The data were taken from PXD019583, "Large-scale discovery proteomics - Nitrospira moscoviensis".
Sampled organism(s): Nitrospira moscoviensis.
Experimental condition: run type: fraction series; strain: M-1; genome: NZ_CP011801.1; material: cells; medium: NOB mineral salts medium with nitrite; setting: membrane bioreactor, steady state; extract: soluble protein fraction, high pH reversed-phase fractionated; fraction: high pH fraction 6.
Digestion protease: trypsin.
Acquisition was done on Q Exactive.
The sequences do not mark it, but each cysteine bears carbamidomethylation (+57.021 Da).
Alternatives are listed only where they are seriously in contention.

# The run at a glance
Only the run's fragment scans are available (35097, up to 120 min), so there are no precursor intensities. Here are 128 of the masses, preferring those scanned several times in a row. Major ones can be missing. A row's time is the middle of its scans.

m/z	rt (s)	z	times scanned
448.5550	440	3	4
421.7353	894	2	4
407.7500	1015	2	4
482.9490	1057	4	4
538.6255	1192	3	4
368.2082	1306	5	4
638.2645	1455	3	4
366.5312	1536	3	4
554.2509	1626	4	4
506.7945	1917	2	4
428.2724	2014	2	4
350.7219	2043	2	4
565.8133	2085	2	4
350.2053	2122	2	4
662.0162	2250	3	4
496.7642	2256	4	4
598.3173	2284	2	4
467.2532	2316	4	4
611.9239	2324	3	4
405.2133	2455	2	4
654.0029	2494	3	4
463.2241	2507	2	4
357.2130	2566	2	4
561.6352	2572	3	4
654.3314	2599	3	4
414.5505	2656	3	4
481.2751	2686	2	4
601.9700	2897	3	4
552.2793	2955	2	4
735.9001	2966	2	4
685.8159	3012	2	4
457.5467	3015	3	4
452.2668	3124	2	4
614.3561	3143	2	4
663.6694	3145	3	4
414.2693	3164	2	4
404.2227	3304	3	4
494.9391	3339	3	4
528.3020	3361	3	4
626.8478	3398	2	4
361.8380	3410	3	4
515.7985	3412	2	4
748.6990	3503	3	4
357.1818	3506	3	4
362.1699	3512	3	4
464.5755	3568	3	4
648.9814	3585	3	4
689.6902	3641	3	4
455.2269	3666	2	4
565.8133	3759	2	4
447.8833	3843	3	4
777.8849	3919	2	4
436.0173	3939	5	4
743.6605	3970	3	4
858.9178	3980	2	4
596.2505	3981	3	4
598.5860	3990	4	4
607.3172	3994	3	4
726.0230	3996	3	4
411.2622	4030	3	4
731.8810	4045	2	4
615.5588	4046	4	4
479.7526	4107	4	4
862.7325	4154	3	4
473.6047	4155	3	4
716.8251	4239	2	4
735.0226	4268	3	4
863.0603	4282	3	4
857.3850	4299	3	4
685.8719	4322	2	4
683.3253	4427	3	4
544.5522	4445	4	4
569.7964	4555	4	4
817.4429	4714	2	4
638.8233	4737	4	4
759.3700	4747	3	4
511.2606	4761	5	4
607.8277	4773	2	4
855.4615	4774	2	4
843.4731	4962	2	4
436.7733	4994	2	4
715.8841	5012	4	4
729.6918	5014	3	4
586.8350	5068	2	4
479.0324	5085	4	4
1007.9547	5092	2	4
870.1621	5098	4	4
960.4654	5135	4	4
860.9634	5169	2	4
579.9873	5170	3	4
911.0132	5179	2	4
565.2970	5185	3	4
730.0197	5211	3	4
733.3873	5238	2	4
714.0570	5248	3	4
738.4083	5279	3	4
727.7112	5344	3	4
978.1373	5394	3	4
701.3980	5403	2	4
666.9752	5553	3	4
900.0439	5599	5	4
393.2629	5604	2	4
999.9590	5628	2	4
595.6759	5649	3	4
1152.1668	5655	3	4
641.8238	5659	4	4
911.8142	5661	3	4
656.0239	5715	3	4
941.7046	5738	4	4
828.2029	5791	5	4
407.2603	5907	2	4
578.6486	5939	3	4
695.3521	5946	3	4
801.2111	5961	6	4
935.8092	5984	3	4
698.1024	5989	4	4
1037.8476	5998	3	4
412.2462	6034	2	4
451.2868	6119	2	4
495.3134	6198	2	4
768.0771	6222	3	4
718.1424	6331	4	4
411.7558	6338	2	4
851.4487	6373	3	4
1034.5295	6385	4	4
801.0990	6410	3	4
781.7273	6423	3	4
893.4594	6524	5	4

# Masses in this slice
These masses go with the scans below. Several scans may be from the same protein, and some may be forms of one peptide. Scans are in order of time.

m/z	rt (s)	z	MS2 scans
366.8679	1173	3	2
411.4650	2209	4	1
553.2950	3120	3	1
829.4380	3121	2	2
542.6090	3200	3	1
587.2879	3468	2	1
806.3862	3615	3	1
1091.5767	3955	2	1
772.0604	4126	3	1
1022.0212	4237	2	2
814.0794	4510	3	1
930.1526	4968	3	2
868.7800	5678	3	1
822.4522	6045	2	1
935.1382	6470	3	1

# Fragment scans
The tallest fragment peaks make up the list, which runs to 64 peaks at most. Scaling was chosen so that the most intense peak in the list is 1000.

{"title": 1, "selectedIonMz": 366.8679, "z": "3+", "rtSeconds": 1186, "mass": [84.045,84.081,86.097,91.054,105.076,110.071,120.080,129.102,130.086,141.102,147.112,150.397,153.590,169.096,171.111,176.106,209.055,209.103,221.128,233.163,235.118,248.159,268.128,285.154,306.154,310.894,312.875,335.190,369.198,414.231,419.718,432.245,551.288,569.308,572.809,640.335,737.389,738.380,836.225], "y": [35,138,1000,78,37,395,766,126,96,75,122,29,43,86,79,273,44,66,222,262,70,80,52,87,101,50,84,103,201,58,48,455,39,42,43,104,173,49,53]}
Annotation:
147.11	y1
248.16	y2
335.19	y3
432.25	y4
569.31	y5
285.15	y5^2
640.34	y6
737.39	y7
369.20	y7^2
419.72	y8^2
129.10	y1-H2O
130.09	y1-NH3
414.23	y4-H2O
551.29	y5-H2O
233.16	a2
141.10	int. PA-CO
169.10	int. PA
209.10	int. AH
235.12	int. HP
306.15	int. PAH
84.08	immonium K-NH3
86.10	immonium L/I
110.07	immonium H
120.08	immonium F
Candidate peptides: {"LFTPAHPSTK": "99%"}
Protein: Probable tRNA sulfurtransferase (thiI, A0A0K2GA22)

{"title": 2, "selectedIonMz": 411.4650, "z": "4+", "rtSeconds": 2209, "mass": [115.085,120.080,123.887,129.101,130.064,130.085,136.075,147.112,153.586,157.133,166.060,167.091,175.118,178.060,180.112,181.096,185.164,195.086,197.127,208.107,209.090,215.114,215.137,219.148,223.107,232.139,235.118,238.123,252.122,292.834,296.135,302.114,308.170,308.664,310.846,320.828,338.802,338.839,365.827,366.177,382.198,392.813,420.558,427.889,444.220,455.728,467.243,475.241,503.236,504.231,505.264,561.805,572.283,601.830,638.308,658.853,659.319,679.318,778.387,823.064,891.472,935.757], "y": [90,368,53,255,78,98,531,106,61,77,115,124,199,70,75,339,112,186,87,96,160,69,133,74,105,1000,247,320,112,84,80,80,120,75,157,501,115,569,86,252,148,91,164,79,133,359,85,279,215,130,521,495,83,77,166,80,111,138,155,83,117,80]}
Annotation:
175.12	y1
232.14	y2
444.22	y4
382.20	y6^2
455.73	y7^2
505.26	y8^2
561.81	y9^2
420.56	y10^3
658.85	y11^2
215.11	y2-NH3
208.11	b2-H2O
209.09	b2-NH3
366.18	b4-H2O
503.24	b5-H2O
252.12	b5-H2O^2
308.66	b6-H2O^2
167.09	int. GH-CO
195.09	int. GH
296.14	int. TGH
308.17	int. GHL
120.08	immonium F
136.08	immonium Y
Candidate peptides: {"QPTGHLVFYRPDGR": "99%"}
Protein: Uncharacterized protein (NITMOv2_3356, A0A0K2GFL3)

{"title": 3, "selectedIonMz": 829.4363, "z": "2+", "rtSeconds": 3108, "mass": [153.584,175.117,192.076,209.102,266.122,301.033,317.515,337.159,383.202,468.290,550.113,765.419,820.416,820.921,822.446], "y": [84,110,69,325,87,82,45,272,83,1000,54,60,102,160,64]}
Annotation:
175.12	y1
468.29	y4
822.45	y8
209.10	b2
337.16	b3
820.92	precursor-NH3^2
266.12	int. HQ
Candidate peptides: {"AHQVTWLPAADPPVR": "90%"}
Protein: Uncharacterized protein (NITMOv2_3356, A0A0K2GFL3)

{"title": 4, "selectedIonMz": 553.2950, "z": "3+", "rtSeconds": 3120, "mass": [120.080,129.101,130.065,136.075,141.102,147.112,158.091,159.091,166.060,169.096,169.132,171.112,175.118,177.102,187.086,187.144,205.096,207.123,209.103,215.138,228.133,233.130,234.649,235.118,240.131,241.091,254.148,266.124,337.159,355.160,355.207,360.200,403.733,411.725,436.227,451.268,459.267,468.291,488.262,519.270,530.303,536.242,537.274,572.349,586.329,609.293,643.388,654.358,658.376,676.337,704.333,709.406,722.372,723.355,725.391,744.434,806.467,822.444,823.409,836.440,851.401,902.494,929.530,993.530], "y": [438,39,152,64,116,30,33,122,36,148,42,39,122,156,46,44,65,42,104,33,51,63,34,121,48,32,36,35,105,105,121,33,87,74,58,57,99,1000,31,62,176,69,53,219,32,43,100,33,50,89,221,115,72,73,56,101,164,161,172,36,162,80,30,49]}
Same neutral mass as scan 3, in a different charge state and at about the same time. Shared peaks include scan 3's b2, b3, y1, y4 and y8.
Annotation:
175.12	y1
468.29	y4
234.65	y4^2
654.36	y6
725.39	y7
822.44	y8
411.73	y8^2
209.10	b2
337.16	b3
436.23	b4
537.27	b5
723.36	b6
836.44	b7
158.09	y1-NH3
451.27	y4-NH3
459.27	y9-H2O^2
519.27	b5-H2O
240.13	int. PAA
355.16	int. PAAD
159.09	immonium W
Candidate peptides: {"AHQVTWLPAADPPVR": "99%"}
Protein: Uncharacterized protein (NITMOv2_3356, A0A0K2GFL3)

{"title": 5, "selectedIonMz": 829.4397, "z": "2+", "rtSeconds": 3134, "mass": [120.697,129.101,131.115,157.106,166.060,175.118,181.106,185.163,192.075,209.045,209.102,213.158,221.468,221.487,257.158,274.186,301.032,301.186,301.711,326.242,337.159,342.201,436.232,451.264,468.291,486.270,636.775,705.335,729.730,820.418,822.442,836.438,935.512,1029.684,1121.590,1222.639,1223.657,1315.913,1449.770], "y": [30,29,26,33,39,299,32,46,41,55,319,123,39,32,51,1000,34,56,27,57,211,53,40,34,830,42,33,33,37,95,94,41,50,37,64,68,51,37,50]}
The same neutral mass as scan 4, at another charge and at about the same time. Shared peaks include that scan's b2, b3, b4, b7, y1, y4 and y8.
Annotation:
175.12	y1
274.19	y2
468.29	y4
822.44	y8
1449.77	y13
209.10	b2
337.16	b3
436.23	b4
836.44	b7
157.11	y1-H2O
257.16	y2-NH3
451.26	y4-NH3
181.11	a2
Candidate peptides: {"AHQVTWLPAADPPVR": "99%"}
Protein: Uncharacterized protein (NITMOv2_3356, A0A0K2GFL3)

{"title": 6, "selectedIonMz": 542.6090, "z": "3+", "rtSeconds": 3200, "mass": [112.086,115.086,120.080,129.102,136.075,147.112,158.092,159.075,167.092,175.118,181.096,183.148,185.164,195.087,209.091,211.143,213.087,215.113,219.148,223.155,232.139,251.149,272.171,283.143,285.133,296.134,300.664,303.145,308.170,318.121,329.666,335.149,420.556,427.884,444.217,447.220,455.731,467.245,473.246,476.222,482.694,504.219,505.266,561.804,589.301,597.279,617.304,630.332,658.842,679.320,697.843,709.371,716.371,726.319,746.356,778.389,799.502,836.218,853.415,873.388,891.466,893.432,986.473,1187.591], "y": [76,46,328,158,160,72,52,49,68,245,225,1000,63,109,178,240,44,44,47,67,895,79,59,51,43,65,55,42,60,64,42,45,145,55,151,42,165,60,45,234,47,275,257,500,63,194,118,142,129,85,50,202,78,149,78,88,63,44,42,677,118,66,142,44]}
Compared with scan 2, this peptide measures about 17.03 Da lighter. Recurring here: that scan's y1, y2, y4, y7^2, y8^2, y9^2 and y11^2.
Annotation:
175.12	y1
232.14	y2
444.22	y4
300.66	y5^2
455.73	y7^2
505.27	y8^2
561.80	y9^2
630.33	y10^2
658.84	y11^2
709.37	y12^2
473.25	y12^3
209.09	b2
504.22	b5
617.30	b6
716.37	b7
697.84	b12^2
158.09	y1-NH3
215.11	y2-NH3
746.36	y6-NH3
893.43	y7-NH3
447.22	y7-NH3^2
181.10	a2
476.22	a5
159.08	int. TG
167.09	int. GH-CO
195.09	int. GH
213.09	int. PD
223.16	int. HL-CO
251.15	int. HL
296.13	int. TGH
308.17	int. GHL
112.09	immonium R-NH3
120.08	immonium F
136.08	immonium Y
Candidate peptides: {"[Gln->pyro-Glu]-QPTGHLVFYRPDGR": "99%"}
Protein: Uncharacterized protein (NITMOv2_3356, A0A0K2GFL3)
Likely co-fragmented peptide: PIFEYVCR/2 at m/z 542.27, with b2 211.14, y2 335.15, y4 597.28, y5 726.32, y6 873.39, y7 986.47

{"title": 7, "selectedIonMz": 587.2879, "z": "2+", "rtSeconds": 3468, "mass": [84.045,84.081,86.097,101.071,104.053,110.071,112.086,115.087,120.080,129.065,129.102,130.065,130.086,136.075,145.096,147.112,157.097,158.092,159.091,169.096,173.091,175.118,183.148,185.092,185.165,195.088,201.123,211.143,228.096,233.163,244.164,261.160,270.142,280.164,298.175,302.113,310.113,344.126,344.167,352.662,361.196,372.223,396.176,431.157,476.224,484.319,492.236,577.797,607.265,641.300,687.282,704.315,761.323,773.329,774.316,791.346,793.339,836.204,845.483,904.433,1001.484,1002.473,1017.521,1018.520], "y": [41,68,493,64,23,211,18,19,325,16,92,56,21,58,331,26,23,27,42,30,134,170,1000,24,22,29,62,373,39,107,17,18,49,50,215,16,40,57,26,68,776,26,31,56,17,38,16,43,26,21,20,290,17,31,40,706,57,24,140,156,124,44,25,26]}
Annotation:
175.12	y1
361.20	y2
476.22	y3
607.27	y4
704.32	y5
352.66	y5^2
791.35	y6
396.18	y6^2
904.43	y7
1001.48	y8
173.09	b2
270.14	b3
158.09	y1-NH3
344.17	y2-NH3
774.32	y6-NH3
492.24	y8-H2O^2
145.10	a2
157.10	int. SP-CO
169.10	int. AP
183.15	int. PI-CO
185.09	int. SP
201.12	int. IS
211.14	int. PI
280.16	int. PIS-H2O
298.18	int. PIS
302.11	int. DW
344.13	int. PMD
431.16	int. SPMD
86.10	immonium L/I
104.05	immonium M
112.09	immonium R-NH3
159.09	immonium W
Candidate peptides: {"TAPISPMDWR": "99%"}
Protein: Uncharacterized protein (NITMOv2_3356, A0A0K2GFL3)

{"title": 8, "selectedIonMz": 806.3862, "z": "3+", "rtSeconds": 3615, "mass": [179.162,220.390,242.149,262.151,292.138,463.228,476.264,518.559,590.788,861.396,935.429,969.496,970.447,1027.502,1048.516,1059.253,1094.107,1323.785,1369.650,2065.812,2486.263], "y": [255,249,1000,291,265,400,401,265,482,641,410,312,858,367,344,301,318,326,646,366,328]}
Annotation:
463.23	y5
590.79	y11^2
861.40	y16^2
970.45	y18^2
476.26	b5
292.14	int. PGH
Candidate peptides: {"APGHLAFPSNQDLADRFDSSGGR via the M+2 peak": "60%", "none of these": "40%"}
Protein: Uncharacterized protein (NITMOv2_3356, A0A0K2GFL3), if the peptide is right

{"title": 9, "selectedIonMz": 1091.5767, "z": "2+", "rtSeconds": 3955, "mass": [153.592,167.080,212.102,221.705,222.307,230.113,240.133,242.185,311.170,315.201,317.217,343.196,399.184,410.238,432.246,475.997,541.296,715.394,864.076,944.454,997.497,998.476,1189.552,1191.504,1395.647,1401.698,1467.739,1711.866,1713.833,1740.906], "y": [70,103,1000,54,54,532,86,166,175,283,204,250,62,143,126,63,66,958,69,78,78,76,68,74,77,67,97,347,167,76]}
Annotation:
317.22	y3
432.25	y4
715.39	y7
944.45	y9
1189.55	y11
1401.70	y13
1711.87	y17
230.11	b3
343.20	b4
1467.74	b15
242.19	y2-H2O
212.10	b3-H2O
315.20	a4
240.13	int. PAA
311.17	int. PAAA
399.18	int. DPSV
410.24	int. PAAAV
Candidate peptides: {"ASALKPAAAVLNMNDPSVDGLK": "90%"}
Protein: Response regulatory domain-containing protein (NITMOv2_0945, A0A0K2G929)

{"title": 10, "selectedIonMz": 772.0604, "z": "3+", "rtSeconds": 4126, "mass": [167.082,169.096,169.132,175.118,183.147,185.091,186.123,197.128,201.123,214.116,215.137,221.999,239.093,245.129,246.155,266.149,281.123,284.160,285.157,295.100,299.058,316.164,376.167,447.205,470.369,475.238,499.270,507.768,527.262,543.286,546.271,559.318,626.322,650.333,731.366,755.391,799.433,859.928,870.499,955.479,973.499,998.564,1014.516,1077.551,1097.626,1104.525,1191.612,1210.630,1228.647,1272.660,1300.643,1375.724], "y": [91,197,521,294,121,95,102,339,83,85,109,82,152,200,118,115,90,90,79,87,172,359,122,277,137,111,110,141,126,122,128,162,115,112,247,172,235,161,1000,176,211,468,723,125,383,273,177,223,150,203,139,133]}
Annotation:
175.12	y1
246.16	y2
543.29	y5
731.37	y7
1014.52	y10
507.77	y10^2
1210.63	y12
973.50	b9
1104.53	b10
1300.64	b12
626.32	y6-H2O
955.48	b9-H2O
1272.66	a12
266.15	int. VPS-H2O
284.16	int. VPS
Candidate peptides: {"DRTVETALSMPVPSVSTPAEAR": "90%"}
Protein: Uncharacterized protein (NITMOv2_3356, A0A0K2GFL3)
Likely co-fragmented peptide: APFMVQPVIVGTER/2 at m/z 772.42, with b2 169.10, b3 316.16, b4 447.21, b5 546.27, y8 870.50, y9 998.56, y10 1097.63, y12 1375.72

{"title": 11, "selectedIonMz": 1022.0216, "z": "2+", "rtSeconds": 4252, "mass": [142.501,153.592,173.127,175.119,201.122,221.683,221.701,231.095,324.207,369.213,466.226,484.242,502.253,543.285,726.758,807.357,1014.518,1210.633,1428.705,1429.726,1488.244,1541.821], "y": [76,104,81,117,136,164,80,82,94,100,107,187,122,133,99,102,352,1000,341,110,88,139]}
Compared with scan 10, the neutral mass is about 271.13 Da lighter. Recurring here: scan 10's y1, y5, y10 and y12.
Annotation:
175.12	y1
543.29	y5
1014.52	y10
1210.63	y12
1428.71	y14
1541.82	y15
201.12	b2
502.25	b5
484.24	b5-H2O
173.13	a2
231.10	int. ET
Candidate peptides: {"TVETALSMPVPSVSTPAEAR": "90%"}
Protein: Uncharacterized protein (NITMOv2_3356, A0A0K2GFL3)

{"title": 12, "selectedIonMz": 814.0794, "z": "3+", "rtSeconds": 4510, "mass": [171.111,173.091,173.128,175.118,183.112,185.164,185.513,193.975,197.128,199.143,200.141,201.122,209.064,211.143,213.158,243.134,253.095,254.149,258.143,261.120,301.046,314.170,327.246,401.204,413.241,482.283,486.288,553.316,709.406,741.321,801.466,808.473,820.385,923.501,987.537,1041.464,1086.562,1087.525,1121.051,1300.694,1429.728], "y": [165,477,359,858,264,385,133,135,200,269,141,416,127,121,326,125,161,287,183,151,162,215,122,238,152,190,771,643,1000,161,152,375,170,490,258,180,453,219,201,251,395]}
Annotation:
175.12	y1
482.28	y4
553.32	y5
709.41	y7
808.47	y8
923.50	y9
1086.56	y10
1300.69	y12
1429.73	y13
201.12	b2
401.20	b4
183.11	b2-H2O
254.15	b3-H2O
173.13	a2
171.11	int. VA
173.09	int. TA
Candidate peptides: {"VTAEVMGSHVETLYDVGVAGLHR": "99%"}
Protein: PurE domain-containing protein (NITMOv2_0481, A0A0K2G8K9)

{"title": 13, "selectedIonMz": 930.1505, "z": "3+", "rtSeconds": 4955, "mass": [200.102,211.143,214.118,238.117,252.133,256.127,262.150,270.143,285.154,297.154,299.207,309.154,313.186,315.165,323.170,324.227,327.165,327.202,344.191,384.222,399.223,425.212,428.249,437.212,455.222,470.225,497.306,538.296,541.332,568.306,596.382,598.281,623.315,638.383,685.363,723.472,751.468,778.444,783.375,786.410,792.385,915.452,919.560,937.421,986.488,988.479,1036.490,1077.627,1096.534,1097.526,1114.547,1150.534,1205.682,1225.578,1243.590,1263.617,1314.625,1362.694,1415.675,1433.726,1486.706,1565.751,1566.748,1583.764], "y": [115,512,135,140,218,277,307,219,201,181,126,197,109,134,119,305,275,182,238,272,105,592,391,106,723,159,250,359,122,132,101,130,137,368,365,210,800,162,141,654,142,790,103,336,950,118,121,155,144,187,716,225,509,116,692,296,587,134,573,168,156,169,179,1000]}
Annotation:
262.15	y2
425.21	y3
538.30	y4
685.36	y5
786.41	y6
915.45	y7
986.49	y8
1114.55	y9
1243.59	y10
1314.63	y11
1415.68	y12
1486.71	y13
1583.76	y14
792.39	y14^2
315.17	b3
428.25	b4
638.38	b6
751.47	b7
919.56	b9
1077.63	b11
1205.68	b12
1096.53	y9-H2O
1097.53	y9-NH3
1225.58	y10-H2O
1565.75	y14-H2O
1566.75	y14-NH3
783.38	y14-H2O^2
297.15	b3-H2O
723.47	a7
200.10	int. AQ
211.14	int. LP
238.12	int. PAS-H2O
252.13	int. PAT-H2O
256.13	int. PAS
270.14	int. PAT
324.23	int. LPI
327.17	int. PASA
455.22	int. PASAQ
470.23	int. PATAE
598.28	int. PATAEQ
Candidate peptides: {"GKELPILPASAQPATAEQAETFIYSR": "99%"}
Protein: Uncharacterized protein (NITMOv2_4347, A0A0K2GID2)
Likely co-fragmented peptide: IVGGVAVINVGAATETEMK/2 at m/z 930.00, with b4 327.20, b6 497.31, y9 937.42, y10 1036.49, y11 1150.53, y12 1263.62, y13 1362.69, y14 1433.73

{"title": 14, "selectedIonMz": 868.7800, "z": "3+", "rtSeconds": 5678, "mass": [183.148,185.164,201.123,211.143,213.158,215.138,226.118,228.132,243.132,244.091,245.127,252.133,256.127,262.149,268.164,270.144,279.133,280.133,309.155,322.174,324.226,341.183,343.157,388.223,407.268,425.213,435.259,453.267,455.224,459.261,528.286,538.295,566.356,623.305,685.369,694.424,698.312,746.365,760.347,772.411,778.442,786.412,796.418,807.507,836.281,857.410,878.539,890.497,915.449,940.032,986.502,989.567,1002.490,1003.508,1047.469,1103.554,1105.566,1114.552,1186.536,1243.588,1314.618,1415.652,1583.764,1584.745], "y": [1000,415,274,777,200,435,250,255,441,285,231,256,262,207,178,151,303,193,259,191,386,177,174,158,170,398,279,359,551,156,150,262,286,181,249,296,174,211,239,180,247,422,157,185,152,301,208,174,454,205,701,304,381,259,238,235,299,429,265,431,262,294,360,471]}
Annotation:
262.15	y2
425.21	y3
538.30	y4
685.37	y5
786.41	y6
915.45	y7
986.50	y8
1114.55	y9
1243.59	y10
1314.62	y11
1415.65	y12
1583.76	y14
243.13	b2
453.27	b4
566.36	b5
245.13	y2-NH3
322.17	b3-H2O
435.26	b4-H2O
215.14	a2
252.13	int. PAT-H2O
256.13	int. PAS
270.14	int. PAT
324.23	int. LPI
341.18	int. PATA
455.22	int. PASAQ
Candidate peptides: {"ELPILPASAQPATAEQAETFIYSR via the M+1 peak": "98%"}
Protein: Uncharacterized protein (NITMOv2_4347, A0A0K2GID2)

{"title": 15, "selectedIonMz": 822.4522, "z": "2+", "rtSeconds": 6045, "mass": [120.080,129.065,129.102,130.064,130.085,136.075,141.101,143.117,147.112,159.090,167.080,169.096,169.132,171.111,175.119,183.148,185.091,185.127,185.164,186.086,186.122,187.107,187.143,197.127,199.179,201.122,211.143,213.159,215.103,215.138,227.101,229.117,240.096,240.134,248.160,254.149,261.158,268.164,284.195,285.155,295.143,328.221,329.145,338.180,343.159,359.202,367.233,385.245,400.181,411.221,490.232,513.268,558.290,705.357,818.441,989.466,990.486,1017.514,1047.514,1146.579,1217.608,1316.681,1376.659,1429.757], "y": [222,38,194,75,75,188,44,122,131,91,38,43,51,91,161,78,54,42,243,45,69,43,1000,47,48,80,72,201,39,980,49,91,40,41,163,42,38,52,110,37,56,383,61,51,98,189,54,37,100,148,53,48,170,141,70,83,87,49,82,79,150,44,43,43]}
Annotation:
147.11	y1
248.16	y2
411.22	y3
558.29	y4
705.36	y5
818.44	y6
1047.51	y8
1146.58	y9
1217.61	y10
1316.68	y11
1429.76	y12
215.14	b2
328.22	b3
129.10	y1-H2O
130.09	y1-NH3
197.13	b2-H2O
187.14	a2
143.12	int. VA-CO
171.11	int. VA
185.16	int. LV-CO
201.12	int. DI-CO
213.16	int. LV
229.12	int. DI
261.16	int. IF
284.20	int. LVA
285.16	int. AVN
295.14	int. FF
329.15	int. VND
343.16	int. NDI
400.18	int. AVND
120.08	immonium F
136.08	immonium Y
Candidate peptides: {"TILVAVNDIFFYTK": "99%"}
Protein: Response regulatory domain-containing protein (NITMOv2_0945, A0A0K2G929)

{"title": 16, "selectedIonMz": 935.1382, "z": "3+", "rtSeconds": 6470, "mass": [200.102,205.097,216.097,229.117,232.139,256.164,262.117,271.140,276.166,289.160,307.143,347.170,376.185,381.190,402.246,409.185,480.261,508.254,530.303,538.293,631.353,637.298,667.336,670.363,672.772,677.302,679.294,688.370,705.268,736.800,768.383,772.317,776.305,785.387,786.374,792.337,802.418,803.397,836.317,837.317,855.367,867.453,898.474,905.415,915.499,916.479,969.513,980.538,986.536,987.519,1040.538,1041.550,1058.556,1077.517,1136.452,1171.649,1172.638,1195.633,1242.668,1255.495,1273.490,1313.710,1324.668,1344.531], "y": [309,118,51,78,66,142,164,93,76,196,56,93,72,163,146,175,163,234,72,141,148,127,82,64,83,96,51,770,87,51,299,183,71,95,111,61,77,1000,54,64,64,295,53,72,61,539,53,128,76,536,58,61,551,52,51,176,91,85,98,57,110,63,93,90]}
Annotation:
276.17	y2
538.29	y4
667.34	y5
768.38	y6
867.45	y7
980.54	y8
1195.63	y10
1324.67	y11
200.10	b2
347.17	b3
688.37	b6
376.19	y6-NH3^2
Candidate peptides: {"AQFLDLLTAYDDIESQLVTEYVTR": "90%"}
Protein: Uncharacterized protein (NITMOv2_4347, A0A0K2GID2)

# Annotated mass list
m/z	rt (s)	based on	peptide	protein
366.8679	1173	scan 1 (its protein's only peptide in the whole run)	LFTPAHPSTK	thiI (rests on one peptide)
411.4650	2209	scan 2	QPTGHLVFYRPDGR	Uncharacterized protein (A0A0K2GFL3)
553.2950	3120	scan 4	AHQVTWLPAADPPVR	Uncharacterized protein (A0A0K2GFL3)
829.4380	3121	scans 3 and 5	AHQVTWLPAADPPVR	Uncharacterized protein (A0A0K2GFL3)
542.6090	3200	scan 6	[Gln->pyro-Glu]-QPTGHLVFYRPDGR	Uncharacterized protein (A0A0K2GFL3)
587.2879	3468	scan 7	TAPISPMDWR	Uncharacterized protein (A0A0K2GFL3)
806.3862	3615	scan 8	APGHLAFPSNQDLADRFDSSGGR via the M+2 peak (uncertain)	Uncharacterized protein (A0A0K2GFL3), if the peptide is right
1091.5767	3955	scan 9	ASALKPAAAVLNMNDPSVDGLK	Response regulatory domain-containing protein (A0A0K2G929)
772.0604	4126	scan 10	DRTVETALSMPVPSVSTPAEAR	Uncharacterized protein (A0A0K2GFL3)
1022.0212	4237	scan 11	TVETALSMPVPSVSTPAEAR	Uncharacterized protein (A0A0K2GFL3)
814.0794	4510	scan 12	VTAEVMGSHVETLYDVGVAGLHR	PurE domain-containing protein (A0A0K2G8K9)
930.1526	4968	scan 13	GKELPILPASAQPATAEQAETFIYSR	Uncharacterized protein (A0A0K2GID2)
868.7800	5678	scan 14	ELPILPASAQPATAEQAETFIYSR via the M+1 peak	Uncharacterized protein (A0A0K2GID2)
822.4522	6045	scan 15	TILVAVNDIFFYTK	Response regulatory domain-containing protein (A0A0K2G929)
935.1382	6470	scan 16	AQFLDLLTAYDDIESQLVTEYVTR	Uncharacterized protein (A0A0K2GID2)

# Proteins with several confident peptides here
- Scans 2, 3, 4, 5, 6, 7, 10 and 11: 5 peptides of Uncharacterized protein (NITMOv2_3356, A0A0K2GFL3). These scans cover residues 38-51, 268-282 and 339-370 of its 593 residues. Scan 8 may belong here too.
- Scans 9 and 15: 2 peptides of Response regulatory domain-containing protein (NITMOv2_0945, A0A0K2G929). These scans cover residues 18-31 and 56-77 of its 147 residues.
- Scans 13, 14 and 16: 3 peptides of Uncharacterized protein (NITMOv2_4347, A0A0K2GID2). These scans cover residues 2-27 and 102-125 of its 186 residues.